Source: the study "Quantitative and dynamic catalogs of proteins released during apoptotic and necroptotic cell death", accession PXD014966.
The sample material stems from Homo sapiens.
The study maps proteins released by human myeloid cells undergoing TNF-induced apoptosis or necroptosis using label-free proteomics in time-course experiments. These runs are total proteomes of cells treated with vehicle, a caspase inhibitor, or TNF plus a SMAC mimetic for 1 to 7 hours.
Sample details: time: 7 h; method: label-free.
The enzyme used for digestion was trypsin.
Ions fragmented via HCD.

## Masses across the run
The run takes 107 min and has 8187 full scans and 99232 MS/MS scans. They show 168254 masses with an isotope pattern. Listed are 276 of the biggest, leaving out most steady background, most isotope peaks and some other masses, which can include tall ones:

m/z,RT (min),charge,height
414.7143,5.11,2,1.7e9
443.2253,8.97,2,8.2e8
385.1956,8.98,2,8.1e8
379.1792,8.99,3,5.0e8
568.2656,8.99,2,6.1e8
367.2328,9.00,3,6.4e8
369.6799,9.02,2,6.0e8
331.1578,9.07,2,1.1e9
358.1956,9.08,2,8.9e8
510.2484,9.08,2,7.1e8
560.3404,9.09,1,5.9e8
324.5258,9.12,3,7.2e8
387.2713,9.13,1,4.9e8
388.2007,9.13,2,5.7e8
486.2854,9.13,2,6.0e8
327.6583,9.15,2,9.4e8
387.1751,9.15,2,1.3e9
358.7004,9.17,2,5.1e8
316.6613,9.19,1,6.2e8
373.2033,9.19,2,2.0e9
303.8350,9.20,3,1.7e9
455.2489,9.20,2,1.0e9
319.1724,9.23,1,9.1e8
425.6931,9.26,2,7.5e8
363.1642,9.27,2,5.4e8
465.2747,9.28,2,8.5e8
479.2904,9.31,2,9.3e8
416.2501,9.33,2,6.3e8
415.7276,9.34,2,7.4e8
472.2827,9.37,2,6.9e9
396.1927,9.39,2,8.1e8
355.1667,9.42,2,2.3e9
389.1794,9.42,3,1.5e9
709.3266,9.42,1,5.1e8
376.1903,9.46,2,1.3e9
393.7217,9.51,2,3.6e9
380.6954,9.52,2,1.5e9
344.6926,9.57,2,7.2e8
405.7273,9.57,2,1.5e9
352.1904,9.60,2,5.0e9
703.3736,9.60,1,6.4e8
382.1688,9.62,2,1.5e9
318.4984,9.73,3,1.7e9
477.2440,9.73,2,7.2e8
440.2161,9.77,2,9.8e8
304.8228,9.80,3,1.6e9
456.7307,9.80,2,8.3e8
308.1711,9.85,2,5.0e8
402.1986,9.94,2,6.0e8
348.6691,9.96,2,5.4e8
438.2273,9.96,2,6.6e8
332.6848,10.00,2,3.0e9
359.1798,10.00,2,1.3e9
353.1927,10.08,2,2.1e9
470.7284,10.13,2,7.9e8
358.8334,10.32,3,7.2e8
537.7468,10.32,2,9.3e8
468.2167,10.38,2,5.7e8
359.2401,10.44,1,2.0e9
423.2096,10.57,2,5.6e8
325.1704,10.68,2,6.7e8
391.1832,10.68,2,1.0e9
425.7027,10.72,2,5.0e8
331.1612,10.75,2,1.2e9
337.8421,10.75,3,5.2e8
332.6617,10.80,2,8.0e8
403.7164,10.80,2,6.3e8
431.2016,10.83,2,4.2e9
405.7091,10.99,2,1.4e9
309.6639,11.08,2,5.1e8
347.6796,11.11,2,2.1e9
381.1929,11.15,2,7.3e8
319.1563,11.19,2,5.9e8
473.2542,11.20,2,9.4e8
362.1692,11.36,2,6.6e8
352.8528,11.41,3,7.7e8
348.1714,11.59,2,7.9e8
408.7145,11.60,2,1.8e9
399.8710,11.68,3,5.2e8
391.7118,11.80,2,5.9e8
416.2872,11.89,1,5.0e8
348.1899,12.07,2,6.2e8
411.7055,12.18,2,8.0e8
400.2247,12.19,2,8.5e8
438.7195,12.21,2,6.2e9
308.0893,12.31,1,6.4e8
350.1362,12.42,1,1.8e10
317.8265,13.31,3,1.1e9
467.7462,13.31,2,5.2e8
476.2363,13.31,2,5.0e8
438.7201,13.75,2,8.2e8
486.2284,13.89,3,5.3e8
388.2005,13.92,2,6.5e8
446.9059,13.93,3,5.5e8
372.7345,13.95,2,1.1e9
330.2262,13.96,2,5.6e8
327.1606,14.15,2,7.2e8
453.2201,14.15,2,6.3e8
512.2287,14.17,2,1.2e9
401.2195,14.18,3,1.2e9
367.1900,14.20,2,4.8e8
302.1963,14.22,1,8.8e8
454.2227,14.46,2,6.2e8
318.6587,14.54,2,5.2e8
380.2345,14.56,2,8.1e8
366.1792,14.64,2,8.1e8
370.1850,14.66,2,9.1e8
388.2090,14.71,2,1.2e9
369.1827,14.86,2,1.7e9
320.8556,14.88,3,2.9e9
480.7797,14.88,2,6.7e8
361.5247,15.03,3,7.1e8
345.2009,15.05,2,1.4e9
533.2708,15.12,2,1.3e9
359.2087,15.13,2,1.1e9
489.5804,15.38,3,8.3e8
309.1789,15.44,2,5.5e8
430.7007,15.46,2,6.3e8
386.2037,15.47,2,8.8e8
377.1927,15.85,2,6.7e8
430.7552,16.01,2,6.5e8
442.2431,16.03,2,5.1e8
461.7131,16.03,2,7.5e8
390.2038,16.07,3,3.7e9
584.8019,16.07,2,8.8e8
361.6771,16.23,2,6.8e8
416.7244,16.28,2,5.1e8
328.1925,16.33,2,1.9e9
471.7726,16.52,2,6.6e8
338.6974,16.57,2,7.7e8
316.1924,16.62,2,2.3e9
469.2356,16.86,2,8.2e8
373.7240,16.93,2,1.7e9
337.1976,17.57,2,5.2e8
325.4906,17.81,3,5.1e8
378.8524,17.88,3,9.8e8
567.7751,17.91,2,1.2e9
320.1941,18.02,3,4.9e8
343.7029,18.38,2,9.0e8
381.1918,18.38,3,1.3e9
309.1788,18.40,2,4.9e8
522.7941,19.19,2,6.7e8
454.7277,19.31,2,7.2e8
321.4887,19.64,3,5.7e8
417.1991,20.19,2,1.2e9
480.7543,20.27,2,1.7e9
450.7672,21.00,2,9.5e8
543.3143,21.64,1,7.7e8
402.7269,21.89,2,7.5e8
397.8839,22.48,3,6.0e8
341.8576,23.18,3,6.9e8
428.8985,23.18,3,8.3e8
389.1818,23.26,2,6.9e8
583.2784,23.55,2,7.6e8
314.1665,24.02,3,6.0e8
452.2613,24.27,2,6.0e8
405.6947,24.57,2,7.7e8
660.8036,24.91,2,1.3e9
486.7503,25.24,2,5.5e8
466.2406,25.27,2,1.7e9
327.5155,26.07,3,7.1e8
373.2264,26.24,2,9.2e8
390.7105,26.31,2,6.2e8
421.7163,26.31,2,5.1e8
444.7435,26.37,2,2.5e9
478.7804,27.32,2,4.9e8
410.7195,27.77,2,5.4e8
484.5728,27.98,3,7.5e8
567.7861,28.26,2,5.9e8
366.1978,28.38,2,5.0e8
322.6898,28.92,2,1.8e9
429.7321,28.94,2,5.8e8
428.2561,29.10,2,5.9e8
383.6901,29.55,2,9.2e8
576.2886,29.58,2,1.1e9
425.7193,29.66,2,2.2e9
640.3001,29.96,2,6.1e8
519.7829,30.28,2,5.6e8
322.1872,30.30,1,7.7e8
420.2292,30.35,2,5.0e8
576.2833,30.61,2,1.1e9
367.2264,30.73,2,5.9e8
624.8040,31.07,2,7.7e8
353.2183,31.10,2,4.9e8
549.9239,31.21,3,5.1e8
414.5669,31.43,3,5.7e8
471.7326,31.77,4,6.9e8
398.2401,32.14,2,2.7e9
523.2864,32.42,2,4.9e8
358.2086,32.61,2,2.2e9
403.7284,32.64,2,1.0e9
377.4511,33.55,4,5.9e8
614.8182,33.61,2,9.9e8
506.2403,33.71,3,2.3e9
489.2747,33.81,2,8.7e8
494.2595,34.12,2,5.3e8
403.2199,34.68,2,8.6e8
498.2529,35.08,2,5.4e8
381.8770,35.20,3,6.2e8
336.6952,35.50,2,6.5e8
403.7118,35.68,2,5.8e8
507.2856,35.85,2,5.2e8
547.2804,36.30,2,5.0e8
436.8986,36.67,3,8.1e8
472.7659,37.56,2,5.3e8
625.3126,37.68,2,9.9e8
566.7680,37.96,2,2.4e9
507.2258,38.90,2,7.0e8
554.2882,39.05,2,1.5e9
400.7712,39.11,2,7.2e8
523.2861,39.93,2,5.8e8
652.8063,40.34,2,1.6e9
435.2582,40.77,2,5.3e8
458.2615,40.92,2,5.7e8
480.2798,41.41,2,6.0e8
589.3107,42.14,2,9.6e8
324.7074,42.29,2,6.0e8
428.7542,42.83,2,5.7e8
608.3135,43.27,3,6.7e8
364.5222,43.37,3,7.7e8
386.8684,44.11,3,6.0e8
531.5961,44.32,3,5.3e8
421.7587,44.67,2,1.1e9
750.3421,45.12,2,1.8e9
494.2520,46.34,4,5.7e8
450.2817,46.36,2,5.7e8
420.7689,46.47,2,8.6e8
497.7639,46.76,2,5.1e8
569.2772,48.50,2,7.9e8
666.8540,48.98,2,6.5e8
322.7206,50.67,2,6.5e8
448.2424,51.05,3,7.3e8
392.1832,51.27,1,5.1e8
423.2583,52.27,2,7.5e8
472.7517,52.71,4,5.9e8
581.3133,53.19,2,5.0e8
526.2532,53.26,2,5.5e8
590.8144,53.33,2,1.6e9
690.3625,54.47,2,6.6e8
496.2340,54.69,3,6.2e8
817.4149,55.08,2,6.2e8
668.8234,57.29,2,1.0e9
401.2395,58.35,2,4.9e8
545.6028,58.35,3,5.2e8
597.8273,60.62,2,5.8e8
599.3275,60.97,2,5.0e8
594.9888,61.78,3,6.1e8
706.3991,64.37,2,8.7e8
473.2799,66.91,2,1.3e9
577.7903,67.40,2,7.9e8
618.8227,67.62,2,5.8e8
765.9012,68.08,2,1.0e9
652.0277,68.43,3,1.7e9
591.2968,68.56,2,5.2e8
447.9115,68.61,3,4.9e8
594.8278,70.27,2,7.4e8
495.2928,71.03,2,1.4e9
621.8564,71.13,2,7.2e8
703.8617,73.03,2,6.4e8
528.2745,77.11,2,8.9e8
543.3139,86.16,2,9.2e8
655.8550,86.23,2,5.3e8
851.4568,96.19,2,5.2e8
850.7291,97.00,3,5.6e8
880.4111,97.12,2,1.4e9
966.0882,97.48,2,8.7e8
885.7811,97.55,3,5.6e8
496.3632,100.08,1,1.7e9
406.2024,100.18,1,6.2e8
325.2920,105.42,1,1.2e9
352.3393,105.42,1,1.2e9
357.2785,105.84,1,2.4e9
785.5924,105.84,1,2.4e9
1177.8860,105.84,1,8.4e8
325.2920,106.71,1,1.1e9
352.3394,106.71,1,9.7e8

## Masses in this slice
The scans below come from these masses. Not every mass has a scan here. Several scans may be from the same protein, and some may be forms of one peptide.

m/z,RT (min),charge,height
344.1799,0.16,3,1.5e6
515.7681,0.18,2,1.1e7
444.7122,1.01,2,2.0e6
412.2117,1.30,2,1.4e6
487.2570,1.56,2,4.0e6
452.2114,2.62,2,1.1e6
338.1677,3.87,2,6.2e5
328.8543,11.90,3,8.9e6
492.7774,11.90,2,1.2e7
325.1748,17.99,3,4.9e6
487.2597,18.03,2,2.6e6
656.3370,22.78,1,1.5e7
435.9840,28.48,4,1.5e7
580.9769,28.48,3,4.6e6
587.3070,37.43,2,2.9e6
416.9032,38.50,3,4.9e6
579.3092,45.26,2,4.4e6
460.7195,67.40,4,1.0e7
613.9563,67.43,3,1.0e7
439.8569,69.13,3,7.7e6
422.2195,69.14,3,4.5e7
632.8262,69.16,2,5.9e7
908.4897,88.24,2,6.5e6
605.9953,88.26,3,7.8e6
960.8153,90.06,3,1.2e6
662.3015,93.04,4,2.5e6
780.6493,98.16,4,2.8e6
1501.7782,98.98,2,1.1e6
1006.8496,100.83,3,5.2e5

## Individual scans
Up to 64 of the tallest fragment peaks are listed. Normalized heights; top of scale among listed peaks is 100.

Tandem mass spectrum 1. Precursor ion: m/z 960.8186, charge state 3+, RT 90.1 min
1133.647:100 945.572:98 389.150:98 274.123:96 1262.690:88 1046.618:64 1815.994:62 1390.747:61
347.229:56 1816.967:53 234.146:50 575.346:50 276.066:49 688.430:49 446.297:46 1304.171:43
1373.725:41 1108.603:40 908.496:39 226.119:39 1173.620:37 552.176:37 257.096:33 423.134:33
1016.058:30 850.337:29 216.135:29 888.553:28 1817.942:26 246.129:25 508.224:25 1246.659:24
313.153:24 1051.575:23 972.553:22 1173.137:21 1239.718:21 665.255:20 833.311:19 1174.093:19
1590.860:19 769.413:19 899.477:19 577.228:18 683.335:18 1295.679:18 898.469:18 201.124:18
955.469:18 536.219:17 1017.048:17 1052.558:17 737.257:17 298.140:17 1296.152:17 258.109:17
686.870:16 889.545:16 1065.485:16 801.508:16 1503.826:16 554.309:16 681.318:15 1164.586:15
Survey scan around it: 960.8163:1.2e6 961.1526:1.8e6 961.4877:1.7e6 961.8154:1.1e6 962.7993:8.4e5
Marked peaks: y2 234.146, y3 347.229, y4 446.297, y5 575.346, y6 688.430, y7 801.508, y8 888.553, y9 945.572, y10 1046.618, y11 1133.647, y12 1262.690, y13 1390.747, y14 1503.826, y15 1590.860, y17 1815.994, y17^2+ 908.496, y18^2+ 972.553, y19^2+ 1016.058, y20^2+ 1051.575, y21^2+ 1108.603, y22^2+ 1173.137, y23^2+ 1246.659, y24^2+ 1304.171, b2 274.123, b3 389.150, b4 536.219, b5 665.255, b7 850.337, b9 1065.485, y2-18 216.135, y13-17 1373.725, y13-18^2+ 686.870, y17-18^2+ 899.477, y22-17^2+ 1164.586, y24-17^2+ 1295.679, b7-17 833.311, a2 246.129, a4 508.224, int. SI 201.124, int. PQ 226.119, int. QE 258.109, int. C[Carbamidomethyl]D 276.066, int. PQS 313.153, int. C[Carbamidomethyl]DF 423.134, int. C[Carbamidomethyl]DFE 552.176, int. PQSIQE 683.335
Sequence: IC[Carbamidomethyl]DFENASKPQSIQESTGSIIEVLSK (near certain)
Protein: Peroxisomal multifunctional enzyme type 2 (HSD17B4, P51659)

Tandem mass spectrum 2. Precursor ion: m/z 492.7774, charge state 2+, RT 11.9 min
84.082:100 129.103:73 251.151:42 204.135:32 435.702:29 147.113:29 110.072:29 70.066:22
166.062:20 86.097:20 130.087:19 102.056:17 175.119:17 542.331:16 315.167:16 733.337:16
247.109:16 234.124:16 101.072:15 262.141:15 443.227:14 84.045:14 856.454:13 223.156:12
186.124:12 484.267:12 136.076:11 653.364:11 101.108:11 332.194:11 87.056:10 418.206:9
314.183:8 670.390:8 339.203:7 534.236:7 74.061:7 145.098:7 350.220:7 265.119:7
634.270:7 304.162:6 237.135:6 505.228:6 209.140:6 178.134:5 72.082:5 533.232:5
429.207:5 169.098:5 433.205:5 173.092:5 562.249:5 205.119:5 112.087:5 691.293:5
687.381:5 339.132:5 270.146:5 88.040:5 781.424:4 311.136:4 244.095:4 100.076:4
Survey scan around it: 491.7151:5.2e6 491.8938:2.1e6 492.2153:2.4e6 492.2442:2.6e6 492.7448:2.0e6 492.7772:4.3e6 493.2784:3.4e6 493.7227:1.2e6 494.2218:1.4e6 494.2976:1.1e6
Marked peaks: y1 147.113, y2 204.135, y3 332.194, y5 542.331, y7 670.390, y9 856.454, b2 186.124, b3 315.167, b5 443.227, b7 653.364, b8 781.424, y1-18 129.103, y1-17 130.087, y3-18 314.183, b2-17 169.098, a1 101.108, prec-17^2+ 484.267, int. GEG 244.095, int. PIQ 339.203, immonium P 70.066, immonium E-18 84.045, immonium K-17 84.082, immonium L/I 86.097, immonium Q 101.072, immonium E 102.056
Sequence: KGEGAPIQGK (near certain)
Protein: Ribosome-binding protein 1 (RRBP1, Q9P2E9)

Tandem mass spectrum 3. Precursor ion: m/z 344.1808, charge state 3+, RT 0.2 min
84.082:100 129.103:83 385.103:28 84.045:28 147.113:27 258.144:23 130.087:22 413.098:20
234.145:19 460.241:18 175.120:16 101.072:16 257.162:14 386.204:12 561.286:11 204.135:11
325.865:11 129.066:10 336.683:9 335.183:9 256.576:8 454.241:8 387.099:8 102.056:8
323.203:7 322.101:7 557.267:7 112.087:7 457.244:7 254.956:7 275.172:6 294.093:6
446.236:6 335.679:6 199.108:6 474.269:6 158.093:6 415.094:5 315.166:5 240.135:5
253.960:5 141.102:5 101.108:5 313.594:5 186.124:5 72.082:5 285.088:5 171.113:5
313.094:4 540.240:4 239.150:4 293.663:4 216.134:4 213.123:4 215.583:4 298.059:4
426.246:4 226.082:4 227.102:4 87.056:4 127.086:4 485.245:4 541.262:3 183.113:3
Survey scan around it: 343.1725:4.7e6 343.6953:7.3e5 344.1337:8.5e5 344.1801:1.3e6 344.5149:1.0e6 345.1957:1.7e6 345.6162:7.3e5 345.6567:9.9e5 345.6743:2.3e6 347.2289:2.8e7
Marked peaks: y1 147.113, y2 204.135, y4 446.236, b4 386.204, b5 457.244, y1-18 129.103, y1-17 130.087, y2-18 186.124, y3-17 315.166, y5-17 557.267, b2-17 183.113, a1 101.108, immonium E-18 84.045, immonium K-17 84.082, immonium N 87.056, immonium Q 101.072, immonium E 102.056
Sequence: KAEGAQNQGK (very likely)
Protein: Ribosome-binding protein 1 (RRBP1, Q9P2E9)

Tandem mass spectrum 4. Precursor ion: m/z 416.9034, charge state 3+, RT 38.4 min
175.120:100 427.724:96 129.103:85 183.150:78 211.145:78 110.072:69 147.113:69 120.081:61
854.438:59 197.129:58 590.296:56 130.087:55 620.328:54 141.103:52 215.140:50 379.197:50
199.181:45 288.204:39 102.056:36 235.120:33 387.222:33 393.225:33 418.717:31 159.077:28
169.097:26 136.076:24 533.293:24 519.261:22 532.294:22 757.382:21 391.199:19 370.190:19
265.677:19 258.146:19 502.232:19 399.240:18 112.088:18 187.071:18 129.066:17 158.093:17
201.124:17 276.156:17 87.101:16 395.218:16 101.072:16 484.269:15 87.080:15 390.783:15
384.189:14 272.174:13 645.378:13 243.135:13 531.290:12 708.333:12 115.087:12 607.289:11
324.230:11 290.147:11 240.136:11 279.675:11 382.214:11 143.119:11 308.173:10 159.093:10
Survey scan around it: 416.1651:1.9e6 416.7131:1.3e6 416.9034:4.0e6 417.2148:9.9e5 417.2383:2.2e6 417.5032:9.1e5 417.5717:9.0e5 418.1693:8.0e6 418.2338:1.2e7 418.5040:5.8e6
Marked peaks: y1 147.113, y2 276.156, y5 533.293, y6 620.328, y7 757.382, y7^2+ 379.197, y8 854.438, y8^2+ 427.724, y9^2+ 484.269, y11^3+ 393.225, b2 169.097, b8^2+ 387.222, y1-18 129.103, y1-17 130.087, y2-18 258.146, y7-18^2+ 370.190, y8-18^2+ 418.717, y10-17^2+ 532.294, a2 141.103, int. PII 324.230, int. PIIPHS 645.378, immonium E 102.056, immonium H 110.072
Sequence: APIIPHSGSIEK (near certain)
Protein: Zinc finger protein 830 (ZNF830, Q96NB3)

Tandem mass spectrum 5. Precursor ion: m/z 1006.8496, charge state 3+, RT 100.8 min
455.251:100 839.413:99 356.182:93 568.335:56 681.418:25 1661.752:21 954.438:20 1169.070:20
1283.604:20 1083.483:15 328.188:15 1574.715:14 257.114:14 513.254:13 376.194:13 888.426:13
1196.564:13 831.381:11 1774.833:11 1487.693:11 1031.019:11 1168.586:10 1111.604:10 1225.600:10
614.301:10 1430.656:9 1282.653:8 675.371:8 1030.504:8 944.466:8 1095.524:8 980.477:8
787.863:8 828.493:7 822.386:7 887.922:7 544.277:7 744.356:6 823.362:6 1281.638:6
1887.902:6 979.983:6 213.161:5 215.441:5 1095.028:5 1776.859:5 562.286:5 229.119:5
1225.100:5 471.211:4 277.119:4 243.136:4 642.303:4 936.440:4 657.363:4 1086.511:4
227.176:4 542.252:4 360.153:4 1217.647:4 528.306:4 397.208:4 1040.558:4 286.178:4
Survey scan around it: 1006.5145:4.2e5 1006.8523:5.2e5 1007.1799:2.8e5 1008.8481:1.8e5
Marked peaks: y4 513.254, y5 614.301, y7 839.413, y8 954.438, y9 1083.483, y9^2+ 542.252, y10 1196.564, y11 1283.604, y11^2+ 642.303, y12 1430.656, y13 1487.693, y13^2+ 744.356, y14 1574.715, y14^2+ 787.863, y15 1661.752, y15^2+ 831.381, y16 1774.833, y16^2+ 887.922, y17 1887.902, y17^2+ 944.466, y18^2+ 979.983, y19^2+ 1030.504, y20^2+ 1095.028, b2 229.119, b3 328.188, y7-17 822.386, y8-18 936.440, y20-17^2+ 1086.511, int. LV 213.161, int. IL 227.176, int. LE 243.136, int. TAL 286.178, y16^2+ isotope 888.426, y18^2+ isotope 980.477, y20^2+ isotope 1095.524
Sequence: DLVILLYETALLSSGFSLEDPQTH[Oxidation]ANR (long shot)
Protein: Heat shock protein HSP 90-alpha (HSP90AA1, P07900), if the peptide is right

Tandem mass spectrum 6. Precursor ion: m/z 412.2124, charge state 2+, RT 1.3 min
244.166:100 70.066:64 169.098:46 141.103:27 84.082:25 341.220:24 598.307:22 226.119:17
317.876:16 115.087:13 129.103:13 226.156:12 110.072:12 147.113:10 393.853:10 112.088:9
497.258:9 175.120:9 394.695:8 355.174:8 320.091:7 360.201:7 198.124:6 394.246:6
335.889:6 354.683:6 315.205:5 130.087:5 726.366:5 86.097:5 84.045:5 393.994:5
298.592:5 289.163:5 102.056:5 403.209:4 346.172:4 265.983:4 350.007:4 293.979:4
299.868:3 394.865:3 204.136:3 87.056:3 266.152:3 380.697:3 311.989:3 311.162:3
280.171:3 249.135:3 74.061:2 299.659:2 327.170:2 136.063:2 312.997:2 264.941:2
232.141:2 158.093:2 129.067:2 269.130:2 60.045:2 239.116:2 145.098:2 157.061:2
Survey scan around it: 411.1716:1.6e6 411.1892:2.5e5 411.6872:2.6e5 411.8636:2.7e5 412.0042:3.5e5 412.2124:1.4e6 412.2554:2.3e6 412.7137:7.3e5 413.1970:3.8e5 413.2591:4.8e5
Marked peaks: y1 175.120, y2 289.163, y3 360.201, y4 497.258, y4^2+ 249.135, y5 598.307, y5^2+ 299.659, y6 726.366, b2 226.119, b3 327.170, y1-17 158.093, y6-18^2+ 354.683, y6-17^2+ 355.174, a2 198.124, prec-18^2+ 403.209, immonium P 70.066, immonium T 74.061, immonium Q-17 84.045, immonium N 87.056, immonium H 110.072, immonium R-17 112.088
Sequence: PQTHANR (near certain)
Protein: Heat shock protein HSP 90-alpha (HSP90AA1, P07900) (or a close relative)

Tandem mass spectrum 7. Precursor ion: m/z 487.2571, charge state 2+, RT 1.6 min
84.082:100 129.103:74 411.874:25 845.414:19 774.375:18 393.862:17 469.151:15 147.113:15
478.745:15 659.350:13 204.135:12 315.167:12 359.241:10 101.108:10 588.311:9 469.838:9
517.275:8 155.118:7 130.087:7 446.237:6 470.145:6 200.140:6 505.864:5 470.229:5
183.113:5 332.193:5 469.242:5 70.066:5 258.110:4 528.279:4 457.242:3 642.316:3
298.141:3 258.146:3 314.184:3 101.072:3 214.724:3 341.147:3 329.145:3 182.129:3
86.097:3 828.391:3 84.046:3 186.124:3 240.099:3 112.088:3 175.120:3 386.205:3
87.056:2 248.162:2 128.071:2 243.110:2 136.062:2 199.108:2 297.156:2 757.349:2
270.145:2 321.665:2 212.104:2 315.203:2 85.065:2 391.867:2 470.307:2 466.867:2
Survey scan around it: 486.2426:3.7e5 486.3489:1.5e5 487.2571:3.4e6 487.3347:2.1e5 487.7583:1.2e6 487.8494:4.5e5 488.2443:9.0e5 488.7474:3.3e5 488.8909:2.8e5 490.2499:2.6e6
Marked peaks: y1 147.113, y2 204.135, y3 332.193, y4 446.237, y5 517.275, y6 588.311, y7 659.350, y8 774.375, y9 845.414, b2 200.140, b3 315.167, b4 386.205, b5 457.242, b6 528.279, b7 642.316, b7^2+ 321.665, y1-18 129.103, y1-17 130.087, y2-18 186.124, y3-18 314.184, y8-17 757.349, y9-17 828.391, b2-18 182.129, b2-17 183.113, b3-18 297.156, b3-17 298.141, a1 101.108, prec-17^2+ 478.745, int. ADA 258.110, int. ADAA 329.145, immonium Q-17 84.046, immonium K-17 84.082, immonium N 87.056, immonium Q 101.072
Sequence: KADAAANQGK (near certain)
Protein: Ribosome-binding protein 1 (RRBP1, Q9P2E9)

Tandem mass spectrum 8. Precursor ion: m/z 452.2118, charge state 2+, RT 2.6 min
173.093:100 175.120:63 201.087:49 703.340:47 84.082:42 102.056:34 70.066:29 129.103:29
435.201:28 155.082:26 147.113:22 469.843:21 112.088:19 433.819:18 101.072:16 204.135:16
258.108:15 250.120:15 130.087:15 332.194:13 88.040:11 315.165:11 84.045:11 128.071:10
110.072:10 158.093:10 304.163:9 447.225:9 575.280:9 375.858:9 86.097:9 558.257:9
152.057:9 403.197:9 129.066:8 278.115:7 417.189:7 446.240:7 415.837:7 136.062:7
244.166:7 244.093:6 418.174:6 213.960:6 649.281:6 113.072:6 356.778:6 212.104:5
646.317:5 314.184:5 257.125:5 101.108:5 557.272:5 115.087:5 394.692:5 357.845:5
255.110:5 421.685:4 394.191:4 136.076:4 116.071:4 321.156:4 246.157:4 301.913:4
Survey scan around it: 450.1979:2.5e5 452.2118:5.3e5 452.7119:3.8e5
Marked peaks: y1 147.113, y2 204.135, y3 332.194, y4 447.225, y5 575.280, y6 646.317, y7 703.340, b2 201.087, b3 258.108, y1-18 129.103, y1-17 130.087, y3-18 314.184, y3-17 315.165, y5-17 558.257, a2 173.093, int. GAQ 257.125, immonium E-18 84.045, immonium K-17 84.082, immonium Q 101.072, immonium K 101.108, immonium E 102.056
Sequence: AEGAQN[Deamidated]QGK (very likely); or AEGAQ[Deamidated]NQGK (long shot)
Protein: Ribosome-binding protein 1 (RRBP1, Q9P2E9)

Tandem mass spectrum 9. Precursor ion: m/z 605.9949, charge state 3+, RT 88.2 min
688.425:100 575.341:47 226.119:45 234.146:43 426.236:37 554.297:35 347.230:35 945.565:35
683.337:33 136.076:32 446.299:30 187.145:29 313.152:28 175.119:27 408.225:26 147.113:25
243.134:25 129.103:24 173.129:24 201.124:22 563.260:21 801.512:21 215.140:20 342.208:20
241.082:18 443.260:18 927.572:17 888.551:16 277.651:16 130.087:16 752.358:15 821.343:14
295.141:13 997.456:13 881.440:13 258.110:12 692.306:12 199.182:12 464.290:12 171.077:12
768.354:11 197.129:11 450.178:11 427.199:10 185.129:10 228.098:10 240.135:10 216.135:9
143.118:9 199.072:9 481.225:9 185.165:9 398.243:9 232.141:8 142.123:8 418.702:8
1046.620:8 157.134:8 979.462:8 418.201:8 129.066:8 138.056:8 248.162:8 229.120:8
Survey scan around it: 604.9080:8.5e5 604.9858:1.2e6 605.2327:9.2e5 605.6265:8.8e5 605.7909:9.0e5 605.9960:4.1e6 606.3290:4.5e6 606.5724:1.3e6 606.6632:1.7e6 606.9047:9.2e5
Against scan 1, the neutral mass is about 1064.47 Da lighter. Recurring here: that scan's y3, y4, y5, y6, y7, y8, y9 and y10.
Marked peaks: y1 147.113, y2 234.146, y3 347.230, y4 446.299, y5 575.341, y6 688.425, y7 801.512, y8 888.551, y9 945.565, y10 1046.620, b2 226.119, b3 313.152, b4 426.236, b5 554.297, b6 683.337, y1-18 129.103, y1-17 130.087, y2-18 216.135, y4-17^2+ 215.140, b3-18 295.141, b4-18 408.225, b7-18 752.358, b10-18 997.456, a4 398.243, int. SI-28 173.129, int. SI 201.124, int. EV 229.120, int. IE 243.134, int. QE 258.110
Sequence: PQSIQESTGSIIEVLSK (near certain)
Protein: Peroxisomal multifunctional enzyme type 2 (HSD17B4, P51659)

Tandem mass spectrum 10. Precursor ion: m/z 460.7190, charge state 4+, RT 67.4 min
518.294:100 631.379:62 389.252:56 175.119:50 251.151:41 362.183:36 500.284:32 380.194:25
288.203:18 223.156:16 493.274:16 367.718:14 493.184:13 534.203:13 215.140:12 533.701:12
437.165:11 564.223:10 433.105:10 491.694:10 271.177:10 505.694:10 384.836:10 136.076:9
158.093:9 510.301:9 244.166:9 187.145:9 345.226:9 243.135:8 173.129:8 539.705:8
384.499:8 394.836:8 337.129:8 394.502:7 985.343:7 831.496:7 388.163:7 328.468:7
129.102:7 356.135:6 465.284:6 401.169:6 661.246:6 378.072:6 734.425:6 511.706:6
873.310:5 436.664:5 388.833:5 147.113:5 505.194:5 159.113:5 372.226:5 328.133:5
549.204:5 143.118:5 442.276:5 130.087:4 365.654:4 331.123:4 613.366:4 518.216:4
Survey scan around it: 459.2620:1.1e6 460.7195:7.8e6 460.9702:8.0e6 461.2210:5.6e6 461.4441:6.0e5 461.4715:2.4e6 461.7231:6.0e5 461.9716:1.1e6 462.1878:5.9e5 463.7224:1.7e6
Marked peaks: y1 175.119, y2 288.203, y3 389.252, y4 518.294, y5 631.379, y7 831.496, b2 251.151, b3 380.194, b4 493.274, b7^2+ 436.664, b8^2+ 505.194, b8^3+ 337.129, y1-17 158.093, y2-17 271.177, y3-17 372.226, y4-18 500.284, y5-18 613.366, b3-18 362.183, b9-18^2+ 539.705, a2 223.156, a4 465.284, int. TL-28 187.145, int. TL 215.140, int. LE 243.135
Sequence: HLEINPDHSIIETLR with an iron(III) ion in place of three protons (+52.911 Da); the site is not settled (very likely)
Protein: Heat shock protein HSP 90-alpha (HSP90AA1, P07900)

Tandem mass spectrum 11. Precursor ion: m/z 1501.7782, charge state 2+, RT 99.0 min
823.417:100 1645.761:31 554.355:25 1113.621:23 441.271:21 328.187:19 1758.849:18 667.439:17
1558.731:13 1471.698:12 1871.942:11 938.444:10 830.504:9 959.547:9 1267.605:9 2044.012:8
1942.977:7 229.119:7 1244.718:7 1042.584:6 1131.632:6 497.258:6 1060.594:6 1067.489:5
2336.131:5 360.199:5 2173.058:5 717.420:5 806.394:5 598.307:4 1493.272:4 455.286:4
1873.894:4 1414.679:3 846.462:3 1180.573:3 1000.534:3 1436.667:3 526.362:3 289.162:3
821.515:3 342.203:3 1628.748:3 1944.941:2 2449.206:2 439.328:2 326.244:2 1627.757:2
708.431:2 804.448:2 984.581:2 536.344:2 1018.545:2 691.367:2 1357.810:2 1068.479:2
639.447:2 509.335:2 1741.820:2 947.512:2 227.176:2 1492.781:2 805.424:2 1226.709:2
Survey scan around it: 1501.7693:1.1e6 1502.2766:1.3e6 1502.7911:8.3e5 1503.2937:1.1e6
Compared with scan 6, the neutral mass is about 2179.13 Da heavier. Shared peaks include scan 6's y2, y3, y4 and y5.
Marked peaks: y2 289.162, y3 360.199, y4 497.258, y5 598.307, y7 823.417, y8 938.444, y9 1067.489, y10 1180.573, y11 1267.605, y12 1414.679, y13 1471.698, y14 1558.731, y15 1645.761, y16 1758.849, y17 1871.942, y18 1942.977, y19 2044.012, y20 2173.058, y21 2336.131, y22 2449.206, b2 229.119, b3 328.187, b4 441.271, b5 554.355, b6 667.439, b7 830.504, b8 959.547, b9 1060.594, b10 1131.632, b11 1244.718, b12 1357.810, y7-17 806.394, y15-18 1627.757, y16-17 1741.820, b5-18 536.344, b9-18 1042.584, b10-18 1113.621, b11-18 1226.709, a5 526.362, a6 639.447, prec-18^2+ 1492.781, prec-17^2+ 1493.272, int. IL 227.176, int. LVI 326.244, int. LVIL 439.328, y15-18 isotope 1628.748
Sequence: DLVILLYETALLSSGFSLEDPQTHANR (near certain)
Protein: Heat shock protein HSP 90-alpha (HSP90AA1, P07900)

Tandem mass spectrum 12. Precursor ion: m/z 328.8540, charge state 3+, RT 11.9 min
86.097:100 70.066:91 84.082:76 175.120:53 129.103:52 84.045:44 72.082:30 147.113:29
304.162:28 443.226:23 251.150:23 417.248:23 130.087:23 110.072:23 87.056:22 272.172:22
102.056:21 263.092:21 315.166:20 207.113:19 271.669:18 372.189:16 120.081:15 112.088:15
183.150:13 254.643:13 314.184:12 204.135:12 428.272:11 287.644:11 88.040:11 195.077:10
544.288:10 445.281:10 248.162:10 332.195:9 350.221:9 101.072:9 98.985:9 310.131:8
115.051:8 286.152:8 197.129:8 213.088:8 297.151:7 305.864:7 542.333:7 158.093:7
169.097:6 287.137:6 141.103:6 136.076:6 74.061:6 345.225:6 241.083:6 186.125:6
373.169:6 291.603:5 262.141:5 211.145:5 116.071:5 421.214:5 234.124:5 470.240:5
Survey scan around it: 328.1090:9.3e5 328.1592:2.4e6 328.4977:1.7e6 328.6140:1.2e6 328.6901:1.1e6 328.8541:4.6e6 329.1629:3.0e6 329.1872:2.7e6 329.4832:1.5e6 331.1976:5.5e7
Same neutral mass as scan 2, in a different charge state and at about the same time. Recurring here: that scan's b2, b3, b5, y1, y2, y3 and y5.
Marked peaks: y1 147.113, y1^2+ 74.061, y2 204.135, y3 332.195, y4 445.281, y5 542.333, y5^2+ 271.669, b2 186.125, b3 315.166, b4 372.189, b5 443.226, y1-18 129.103, y1-17 130.087, y3-18 314.184, b2-17 169.097, immonium P 70.066, immonium E-18 84.045, immonium K-17 84.082, immonium L/I 86.097, immonium Q 101.072, immonium E 102.056
Sequence: KGEGAPIQGK (near certain)
Protein: Ribosome-binding protein 1 (RRBP1, Q9P2E9)

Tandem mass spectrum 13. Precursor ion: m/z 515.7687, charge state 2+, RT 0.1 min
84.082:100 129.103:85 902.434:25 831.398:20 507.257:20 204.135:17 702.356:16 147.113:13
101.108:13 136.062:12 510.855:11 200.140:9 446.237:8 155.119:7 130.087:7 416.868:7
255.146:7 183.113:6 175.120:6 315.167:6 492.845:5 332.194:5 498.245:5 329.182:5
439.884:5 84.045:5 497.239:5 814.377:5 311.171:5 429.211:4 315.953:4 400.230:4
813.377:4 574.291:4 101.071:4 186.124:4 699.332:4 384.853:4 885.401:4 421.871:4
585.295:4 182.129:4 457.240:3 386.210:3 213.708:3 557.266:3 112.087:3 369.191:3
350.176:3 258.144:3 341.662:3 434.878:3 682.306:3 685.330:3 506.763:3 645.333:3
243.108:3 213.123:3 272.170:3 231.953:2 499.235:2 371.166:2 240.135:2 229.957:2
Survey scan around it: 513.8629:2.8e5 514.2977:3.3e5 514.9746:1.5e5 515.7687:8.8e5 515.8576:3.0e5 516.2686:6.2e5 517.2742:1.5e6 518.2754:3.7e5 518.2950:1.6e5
The same neutral mass as scan 3, in a different charge state and at about the same time. Shared peaks include that scan's b5, y1, y2 and y4.
Marked peaks: y1 147.113, y2 204.135, y3 332.194, y4 446.237, y5 574.291, y6 645.333, y7 702.356, y8 831.398, y9 902.434, b2 200.140, b3 329.182, b5 457.240, b6 585.295, b7^2+ 350.176, y1-18 129.103, y1-17 130.087, y2-18 186.124, y3-17 315.167, y4-17 429.211, y5-17 557.266, y7-17 685.330, y8-17 814.377, y9-17 885.401, b2-18 182.129, b2-17 183.113, b3-18 311.171, b7-17^2+ 341.662, a1 101.108, prec-18^2+ 506.763, prec-17^2+ 507.257, int. QN 243.108, int. QNQ 371.166, immonium E-18 84.045, immonium K-17 84.082, immonium Q 101.071
Sequence: KAEGAQNQGK (near certain)
Protein: Ribosome-binding protein 1 (RRBP1, Q9P2E9)

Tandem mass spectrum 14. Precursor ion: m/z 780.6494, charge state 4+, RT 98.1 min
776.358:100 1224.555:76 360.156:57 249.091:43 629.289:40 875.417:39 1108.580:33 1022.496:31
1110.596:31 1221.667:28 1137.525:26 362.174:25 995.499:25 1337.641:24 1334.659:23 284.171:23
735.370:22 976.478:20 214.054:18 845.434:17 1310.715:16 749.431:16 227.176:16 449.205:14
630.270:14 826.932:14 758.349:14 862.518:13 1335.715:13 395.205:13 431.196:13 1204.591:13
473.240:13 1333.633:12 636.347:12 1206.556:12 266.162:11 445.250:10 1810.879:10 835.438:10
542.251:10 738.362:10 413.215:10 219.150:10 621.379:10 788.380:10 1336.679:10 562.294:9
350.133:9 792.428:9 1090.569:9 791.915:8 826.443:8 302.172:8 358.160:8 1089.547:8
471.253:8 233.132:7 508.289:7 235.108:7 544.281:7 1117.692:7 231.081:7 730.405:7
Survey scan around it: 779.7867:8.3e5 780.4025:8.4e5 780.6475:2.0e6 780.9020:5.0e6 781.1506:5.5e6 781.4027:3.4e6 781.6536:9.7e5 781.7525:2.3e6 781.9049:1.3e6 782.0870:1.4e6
Marked peaks: y2 284.171, y3 413.215, y5 629.289, y6 776.358, y8 1022.496, y9 1137.525, y10 1224.555, y11 1337.641, b3 302.172, b4 449.205, b5 562.294, b12 1310.715, b15^2+ 835.438, y2-18 266.162, y3-18 395.205, y6-18 758.349, y10-18 1206.556, b4-18 431.196, b5-18 544.281, int. IL 227.176, int. TM[Oxidation]-18 231.081, int. FS 235.108, int. TM[Oxidation] 249.091, int. SDF 350.133, int. PFD 360.156, int. TM[Oxidation]I 362.174, int. PFDI 473.240
Sequence: TVTM[Oxidation]ILSAVHIQPFDIISDFVFSEEHK (near certain)
Protein: Lysosome-associated membrane glycoprotein 5 (LAMP5, Q9UJQ1)

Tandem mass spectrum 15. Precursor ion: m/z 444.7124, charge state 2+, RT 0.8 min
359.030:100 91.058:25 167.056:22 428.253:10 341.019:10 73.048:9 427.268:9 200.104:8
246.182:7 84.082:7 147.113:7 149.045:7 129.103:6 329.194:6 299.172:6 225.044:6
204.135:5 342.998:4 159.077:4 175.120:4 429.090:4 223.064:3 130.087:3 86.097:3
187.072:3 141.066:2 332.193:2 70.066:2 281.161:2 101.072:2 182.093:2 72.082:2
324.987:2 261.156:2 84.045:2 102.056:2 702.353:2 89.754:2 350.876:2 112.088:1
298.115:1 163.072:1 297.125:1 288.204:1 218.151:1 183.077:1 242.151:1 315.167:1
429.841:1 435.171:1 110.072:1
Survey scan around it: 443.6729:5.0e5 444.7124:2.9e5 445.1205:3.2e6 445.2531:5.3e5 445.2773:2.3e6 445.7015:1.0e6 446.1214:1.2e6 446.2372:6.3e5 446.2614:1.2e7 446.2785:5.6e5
Marked peaks: y1 147.113, y2 204.135, y3 332.193, y7 702.353, b2 187.072, y1-18 129.103, y1-17 130.087, y3-17 315.167, a2 159.077, immonium E-18 84.045, immonium K-17 84.082, immonium Q 101.072, immonium E 102.056
Sequence: GEGAQNQGK (very likely)
Protein: Ribosome-binding protein 1 (RRBP1, Q9P2E9)

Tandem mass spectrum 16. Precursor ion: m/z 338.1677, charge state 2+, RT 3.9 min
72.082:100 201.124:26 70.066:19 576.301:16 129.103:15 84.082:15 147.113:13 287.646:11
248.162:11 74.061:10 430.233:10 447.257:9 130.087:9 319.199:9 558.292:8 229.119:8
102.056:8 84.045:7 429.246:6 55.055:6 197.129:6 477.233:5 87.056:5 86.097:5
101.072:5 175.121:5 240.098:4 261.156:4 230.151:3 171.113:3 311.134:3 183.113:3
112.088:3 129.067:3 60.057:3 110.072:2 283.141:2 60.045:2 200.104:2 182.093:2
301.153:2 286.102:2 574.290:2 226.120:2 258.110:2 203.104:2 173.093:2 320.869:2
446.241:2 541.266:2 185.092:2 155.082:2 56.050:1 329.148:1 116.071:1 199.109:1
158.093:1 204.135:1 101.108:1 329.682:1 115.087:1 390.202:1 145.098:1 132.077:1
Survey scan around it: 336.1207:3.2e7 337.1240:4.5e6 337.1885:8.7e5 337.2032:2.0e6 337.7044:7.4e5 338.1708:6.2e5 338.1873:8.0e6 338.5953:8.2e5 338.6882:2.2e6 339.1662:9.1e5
Marked peaks: y1 147.113, y2 204.135, y3 261.156, y4 390.202, y5 477.233, y6 574.290, y6^2+ 287.646, b2 199.109, y1-18 129.103, y1-17 130.087, a1 74.061, a2 171.113, immonium S 60.045, immonium P 70.066, immonium E-18 84.045, immonium K-17 84.082, immonium K 101.108, immonium E 102.056
Sequence: TPSEGGK (near certain)
Protein: Peroxisomal multifunctional enzyme type 2 (HSD17B4, P51659)

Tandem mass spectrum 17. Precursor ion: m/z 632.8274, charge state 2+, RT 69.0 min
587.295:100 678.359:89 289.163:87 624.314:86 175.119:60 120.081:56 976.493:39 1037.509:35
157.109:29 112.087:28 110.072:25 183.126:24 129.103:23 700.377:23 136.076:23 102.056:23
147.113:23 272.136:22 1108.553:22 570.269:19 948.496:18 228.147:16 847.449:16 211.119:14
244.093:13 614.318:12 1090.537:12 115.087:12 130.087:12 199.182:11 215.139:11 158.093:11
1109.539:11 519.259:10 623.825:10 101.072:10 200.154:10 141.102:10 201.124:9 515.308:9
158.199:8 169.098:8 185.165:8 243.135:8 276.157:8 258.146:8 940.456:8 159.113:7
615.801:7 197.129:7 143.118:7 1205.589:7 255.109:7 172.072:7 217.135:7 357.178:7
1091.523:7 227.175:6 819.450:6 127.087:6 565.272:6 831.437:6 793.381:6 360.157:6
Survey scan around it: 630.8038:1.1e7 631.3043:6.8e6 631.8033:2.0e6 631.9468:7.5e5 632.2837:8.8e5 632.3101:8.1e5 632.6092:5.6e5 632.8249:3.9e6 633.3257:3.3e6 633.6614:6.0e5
Marked peaks: y1 175.119, y2 289.163, y4 565.272, y5 678.359, y6 793.381, y7 940.456, y8 1037.509, y8^2+ 519.259, y9 1108.553, b2 228.147, b5 587.295, b6 700.377, b7 847.449, b8 976.493, b9 1090.537, y1-18 157.109, y1-17 158.093, y2-17 272.136, y9-17 1091.523, b2-17 211.119, b5-17 570.269, a2 200.154, a7 819.450, a8 948.496, prec-18^2+ 623.825, prec-17^2+ 624.314, int. AP-28 141.102, int. AP 169.098, int. EN 244.093, int. PFD 360.157, immonium E 102.056, immonium R-17 112.087, immonium F 120.081
Sequence: RAPFDLFENR (near certain)
Protein: Heat shock protein HSP 90-alpha (HSP90AA1, P07900)

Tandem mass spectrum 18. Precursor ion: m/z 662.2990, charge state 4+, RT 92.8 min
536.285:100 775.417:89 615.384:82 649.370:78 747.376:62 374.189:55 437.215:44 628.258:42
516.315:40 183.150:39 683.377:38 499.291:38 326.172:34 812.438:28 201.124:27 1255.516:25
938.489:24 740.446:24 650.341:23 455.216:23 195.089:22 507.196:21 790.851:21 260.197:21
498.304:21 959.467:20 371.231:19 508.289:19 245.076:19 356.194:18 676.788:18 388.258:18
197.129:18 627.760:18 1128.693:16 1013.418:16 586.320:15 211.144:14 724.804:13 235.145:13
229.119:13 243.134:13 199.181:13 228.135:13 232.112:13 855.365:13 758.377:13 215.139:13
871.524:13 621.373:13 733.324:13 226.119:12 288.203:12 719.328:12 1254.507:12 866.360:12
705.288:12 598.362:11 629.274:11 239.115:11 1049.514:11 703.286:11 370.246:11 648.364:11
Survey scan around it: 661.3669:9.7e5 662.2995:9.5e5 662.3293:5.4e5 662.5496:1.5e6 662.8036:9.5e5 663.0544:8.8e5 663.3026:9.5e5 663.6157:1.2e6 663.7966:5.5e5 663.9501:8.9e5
Marked peaks: y2 260.197, y3 388.258, y4 516.315, y5 615.384, y6 775.417, y7 938.489, b2 195.089, b4 437.215, b5 536.285, b6 649.370, b7 812.438, b8 959.467, b10 1254.507, b10^2+ 627.760, y3-18 370.246, y3-17 371.231, y4-18 498.304, y4-17 499.291, y5-17 598.362, y8-18 1049.514, a5 508.289, a6 621.373, int. PI-28 183.150, int. EV-28 201.124, int. PI 211.144, int. LE-28 215.139, int. VQ 228.135, int. EV 229.119, int. LE 243.134, int. DE 245.076, int. PID 326.172, int. VQQ 356.194, int. PIDE 455.216
Sequence: HGLEVIYM[Oxidation]IEPIDEYC[Carbamidomethyl]VQQLK with an iron(III) ion in place of three protons (+52.911 Da); the site is not settled (very likely)
Protein: Heat shock protein HSP 90-alpha (HSP90AA1, P07900)

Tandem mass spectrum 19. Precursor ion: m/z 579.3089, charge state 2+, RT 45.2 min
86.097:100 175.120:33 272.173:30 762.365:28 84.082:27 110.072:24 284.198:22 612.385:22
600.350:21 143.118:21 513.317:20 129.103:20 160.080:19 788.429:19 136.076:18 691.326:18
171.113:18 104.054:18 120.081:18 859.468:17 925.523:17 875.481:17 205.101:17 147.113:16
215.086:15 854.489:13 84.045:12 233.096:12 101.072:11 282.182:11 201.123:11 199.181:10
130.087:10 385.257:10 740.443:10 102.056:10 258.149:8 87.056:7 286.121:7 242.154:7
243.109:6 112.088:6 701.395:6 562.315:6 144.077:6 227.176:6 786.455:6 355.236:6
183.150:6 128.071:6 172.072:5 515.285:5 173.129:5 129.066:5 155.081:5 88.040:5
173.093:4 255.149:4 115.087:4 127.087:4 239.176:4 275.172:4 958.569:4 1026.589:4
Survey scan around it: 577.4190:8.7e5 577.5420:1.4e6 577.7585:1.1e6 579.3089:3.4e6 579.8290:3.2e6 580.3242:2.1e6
Marked peaks: y1 175.120, y2 272.173, y3 385.257, y4 513.317, y5 612.385, y6 740.443, y7 854.489, y8 925.523, b2 233.096, y2-17 255.149, b2-18 215.086, b3-18 286.121, a2 205.101, immonium Q-17 84.045, immonium L/I 86.097, immonium N 87.056, immonium Q 101.072, immonium M 104.054, immonium R-17 112.088
Sequence: MTANQVQIPR (near certain)
Protein: Lysosome-associated membrane glycoprotein 5 (LAMP5, Q9UJQ1)
Likely interfering peptide: LSVASTPISQR/2 at m/z 579.83, with b2 201.123, y5 600.350, y6 701.395, y7 788.429, y8 859.468

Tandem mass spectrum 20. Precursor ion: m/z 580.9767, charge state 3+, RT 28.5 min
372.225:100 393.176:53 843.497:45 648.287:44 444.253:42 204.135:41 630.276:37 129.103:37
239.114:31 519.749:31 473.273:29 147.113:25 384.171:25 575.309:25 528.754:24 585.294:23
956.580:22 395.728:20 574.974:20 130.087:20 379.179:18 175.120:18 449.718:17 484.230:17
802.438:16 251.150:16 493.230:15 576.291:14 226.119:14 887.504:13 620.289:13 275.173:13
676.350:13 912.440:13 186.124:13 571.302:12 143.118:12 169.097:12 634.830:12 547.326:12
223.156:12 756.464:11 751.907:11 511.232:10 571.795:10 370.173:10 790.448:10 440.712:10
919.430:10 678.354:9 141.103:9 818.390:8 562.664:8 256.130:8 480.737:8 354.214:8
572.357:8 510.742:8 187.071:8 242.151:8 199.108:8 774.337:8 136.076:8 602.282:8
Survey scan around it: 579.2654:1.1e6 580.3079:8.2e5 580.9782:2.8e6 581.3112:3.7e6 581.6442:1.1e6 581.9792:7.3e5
Marked peaks: y1 147.113, y2 204.135, y3 275.173, y4 372.225, y5 473.273, y8 756.464, y9 843.497, y10 956.580, y11^2+ 547.326, y15^2+ 751.907, y16^2+ 802.438, b2 239.114, b5 511.232, b6 648.287, b7^2+ 393.176, b8^2+ 449.718, b9^2+ 493.230, b10^2+ 528.754, b11^2+ 585.294, b12^2+ 634.830, y1-18 129.103, y1-17 130.087, y2-18 186.124, y4-18 354.214, b6-18 630.276, b7-18^2+ 384.171, b8-18^2+ 440.712, b9-18^2+ 484.230, b10-18^2+ 519.749, b11-18^2+ 576.291, b13-18^2+ 676.350, a6 620.289, prec-18^3+ 574.974, int. PA-28 141.103, int. PA 169.097, int. TP 199.108, int. HL-28 223.156, int. PAG 226.119, int. HL 251.150, prec-18^3+ isotope 575.309
Sequence: HTANSHHLSALVTPAGK (near certain)
Protein: Lysosome-associated membrane glycoprotein 5 (LAMP5, Q9UJQ1)

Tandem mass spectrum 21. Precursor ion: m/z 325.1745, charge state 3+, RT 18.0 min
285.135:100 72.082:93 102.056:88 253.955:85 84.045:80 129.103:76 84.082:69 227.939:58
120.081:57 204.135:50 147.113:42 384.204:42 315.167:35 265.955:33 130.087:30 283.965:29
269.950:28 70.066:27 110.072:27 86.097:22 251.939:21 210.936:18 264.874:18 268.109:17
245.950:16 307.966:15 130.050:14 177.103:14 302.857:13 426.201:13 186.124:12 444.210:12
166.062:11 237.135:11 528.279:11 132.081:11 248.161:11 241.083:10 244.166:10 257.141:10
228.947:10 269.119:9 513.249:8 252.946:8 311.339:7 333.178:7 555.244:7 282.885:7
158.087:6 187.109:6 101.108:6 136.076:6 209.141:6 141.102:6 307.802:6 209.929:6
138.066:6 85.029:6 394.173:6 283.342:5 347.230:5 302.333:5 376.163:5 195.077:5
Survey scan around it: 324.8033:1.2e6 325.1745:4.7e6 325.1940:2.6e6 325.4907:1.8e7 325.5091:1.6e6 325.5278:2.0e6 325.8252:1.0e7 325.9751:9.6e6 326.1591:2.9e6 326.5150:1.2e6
The same neutral mass as scan 7, at another charge, but 16 min later. The peaks in common include that scan's b3, b6, y1 and y2.
Marked peaks: y1 147.113, y2 204.135, b3 315.167, b3^2+ 158.087, b6 528.279, y1-18 129.103, y1-17 130.087, y2-18 186.124, y2-17 187.109, a1 101.108, immonium Q-17 84.045, immonium K-17 84.082
Sequence: KADAAANQGK (very likely)
Protein: Ribosome-binding protein 1 (RRBP1, Q9P2E9)

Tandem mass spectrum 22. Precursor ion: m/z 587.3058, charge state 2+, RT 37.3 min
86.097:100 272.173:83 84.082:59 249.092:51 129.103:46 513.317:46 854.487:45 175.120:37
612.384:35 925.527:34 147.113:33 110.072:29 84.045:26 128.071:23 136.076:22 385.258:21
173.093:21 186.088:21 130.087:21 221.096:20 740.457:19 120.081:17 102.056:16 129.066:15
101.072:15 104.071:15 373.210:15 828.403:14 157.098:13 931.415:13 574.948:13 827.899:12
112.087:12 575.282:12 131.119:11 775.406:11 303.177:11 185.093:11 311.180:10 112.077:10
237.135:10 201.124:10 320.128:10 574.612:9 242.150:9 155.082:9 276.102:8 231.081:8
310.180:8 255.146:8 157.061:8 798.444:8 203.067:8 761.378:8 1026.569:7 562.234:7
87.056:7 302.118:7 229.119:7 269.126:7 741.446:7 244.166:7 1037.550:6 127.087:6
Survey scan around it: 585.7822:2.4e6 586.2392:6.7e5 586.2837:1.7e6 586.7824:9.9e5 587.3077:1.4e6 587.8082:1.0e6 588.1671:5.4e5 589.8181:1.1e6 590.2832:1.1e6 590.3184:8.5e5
Relative to scan 19, this peptide measures about 15.99 Da heavier. Shared peaks include scan 19's y1, y2, y3, y4, y5, y7 and y8. Moved by the same mass: scan 19's b2 to 249.092.
Marked peaks: y1 175.120, y2 272.173, y3 385.258, y4 513.317, y5 612.384, y7 854.487, y8 925.527, y9 1026.569, b2 249.092, b3 320.128, b5 562.234, y2-17 255.146, b2-64 185.093, b2-18 231.081, b3-18 302.118, a2 221.096, int. TA-18 155.082, int. TA 173.093, int. AN 186.088, int. QI 242.150, immonium Q-17 84.045, immonium L/I 86.097, immonium N 87.056, immonium Q 101.072, immonium R-17 112.087
Sequence: M[Oxidation]TANQVQIPR (near certain)
Protein: Lysosome-associated membrane glycoprotein 5 (LAMP5, Q9UJQ1)

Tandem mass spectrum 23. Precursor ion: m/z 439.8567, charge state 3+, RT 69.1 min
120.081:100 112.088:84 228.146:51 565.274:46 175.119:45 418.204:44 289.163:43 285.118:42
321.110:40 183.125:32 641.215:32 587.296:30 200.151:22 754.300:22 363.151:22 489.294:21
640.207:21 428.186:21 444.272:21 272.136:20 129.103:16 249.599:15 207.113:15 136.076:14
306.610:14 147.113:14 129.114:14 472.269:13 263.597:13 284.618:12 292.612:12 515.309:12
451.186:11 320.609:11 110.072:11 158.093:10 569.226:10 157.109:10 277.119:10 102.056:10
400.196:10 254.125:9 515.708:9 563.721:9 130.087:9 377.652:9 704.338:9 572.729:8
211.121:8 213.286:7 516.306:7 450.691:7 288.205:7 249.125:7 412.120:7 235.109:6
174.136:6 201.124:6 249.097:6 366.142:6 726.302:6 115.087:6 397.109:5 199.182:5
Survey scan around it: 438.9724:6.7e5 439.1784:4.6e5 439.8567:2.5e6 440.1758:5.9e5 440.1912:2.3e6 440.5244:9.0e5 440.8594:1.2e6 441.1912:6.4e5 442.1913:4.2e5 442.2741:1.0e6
Relative to scan 17, the neutral mass is about 52.91 Da heavier. Recurring here: that scan's b2, y1, y2 and y4. Shifted by that mass: that scan's b5 to 640.207.
Marked peaks: y1 175.119, y2 289.163, y3 418.204, y4 565.274, b2 228.146, b4 472.269, b5 640.207, b5^2+ 320.609, y1-18 157.109, y1-17 158.093, y2-17 272.136, y3-18 400.196, b2-17 211.121, a1 129.114, a2 200.151, a4 444.272, int. FE-28 249.125, int. FE 277.119, immonium E 102.056, immonium R-17 112.088, immonium F 120.081
Sequence: RAPFDLFENR with an iron(III) ion in place of three protons (+52.911 Da); the site is not settled (very likely)
Protein: Heat shock protein HSP 90-alpha (HSP90AA1, P07900)

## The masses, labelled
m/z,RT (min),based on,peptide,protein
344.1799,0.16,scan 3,KAEGAQNQGK,RRBP1
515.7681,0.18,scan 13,KAEGAQNQGK,RRBP1
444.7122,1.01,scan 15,GEGAQNQGK,RRBP1
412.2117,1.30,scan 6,PQTHANR,HSP90AA1 (or a close relative)
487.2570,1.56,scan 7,KADAAANQGK,RRBP1
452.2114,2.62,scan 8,AEGAQN[Deamidated]QGK (site uncertain),RRBP1
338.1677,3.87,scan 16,TPSEGGK,HSD17B4
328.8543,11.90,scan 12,KGEGAPIQGK,RRBP1
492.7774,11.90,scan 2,KGEGAPIQGK,RRBP1
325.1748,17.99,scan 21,KADAAANQGK,RRBP1
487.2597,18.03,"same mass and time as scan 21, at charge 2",KADAAANQGK,RRBP1
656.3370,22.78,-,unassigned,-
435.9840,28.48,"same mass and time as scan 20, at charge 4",HTANSHHLSALVTPAGK,LAMP5
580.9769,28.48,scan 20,HTANSHHLSALVTPAGK,LAMP5
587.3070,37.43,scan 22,M[Oxidation]TANQVQIPR,LAMP5
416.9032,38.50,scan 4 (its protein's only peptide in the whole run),APIIPHSGSIEK,ZNF830 (rests on one peptide)
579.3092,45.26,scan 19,MTANQVQIPR,LAMP5
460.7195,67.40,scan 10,HLEINPDHSIIETLR + an iron(III) ion in place of three protons (+52.911 Da) (site open),HSP90AA1
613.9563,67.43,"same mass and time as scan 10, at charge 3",HLEINPDHSIIETLR with an iron(III) ion in place of three protons (+52.911 Da); the site is not settled,HSP90AA1
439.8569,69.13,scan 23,"RAPFDLFENR, carrying an iron(III) ion in place of three protons (+52.911 Da) at an undetermined site",HSP90AA1
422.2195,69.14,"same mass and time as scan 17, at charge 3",RAPFDLFENR,HSP90AA1
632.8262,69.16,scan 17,RAPFDLFENR,HSP90AA1
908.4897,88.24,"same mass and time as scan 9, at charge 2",PQSIQESTGSIIEVLSK,HSD17B4
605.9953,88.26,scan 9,PQSIQESTGSIIEVLSK,HSD17B4
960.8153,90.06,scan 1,IC[Carbamidomethyl]DFENASKPQSIQESTGSIIEVLSK,HSD17B4
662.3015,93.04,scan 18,"HGLEVIYM[Oxidation]IEPIDEYC[Carbamidomethyl]VQQLK and an iron(III) ion in place of three protons (+52.911 Da), position not fixed by the fragments",HSP90AA1
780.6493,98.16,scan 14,TVTM[Oxidation]ILSAVHIQPFDIISDFVFSEEHK,LAMP5
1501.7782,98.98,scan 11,DLVILLYETALLSSGFSLEDPQTHANR,HSP90AA1
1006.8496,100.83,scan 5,DLVILLYETALLSSGFSLEDPQTH[Oxidation]ANR (only a guess),"HSP90AA1, if the peptide is right"

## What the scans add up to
- Scans 1, 9 and 16: 3 peptides of Peroxisomal multifunctional enzyme type 2 (HSD17B4, P51659). These scans cover residues 276-301 and 615-621 of its 736 residues.
- Scans 2, 3, 7, 8, 12, 13, 15 and 21: 5 peptides of Ribosome-binding protein 1 (RRBP1, Q9P2E9). These scans cover residues 261-270, 322-330, 539-548 and 589-598 of its 1410 residues.
- Scans 6, 10, 11, 17, 18 and 23: 5 peptides of Heat shock protein HSP 90-alpha (HSP90AA1, P07900). These scans cover residues 346-355, 514-534, 633-647 and 661-687 of its 732 residues. 1 of the peptides could also come from a close relative. Scan 5 may belong here too.
- Scans 14, 19, 20 and 22: 3 peptides of Lysosome-associated membrane glycoprotein 5 (LAMP5, Q9UJQ1). These scans cover residues 162-178, 198-224 and 262-271 of its 280 residues.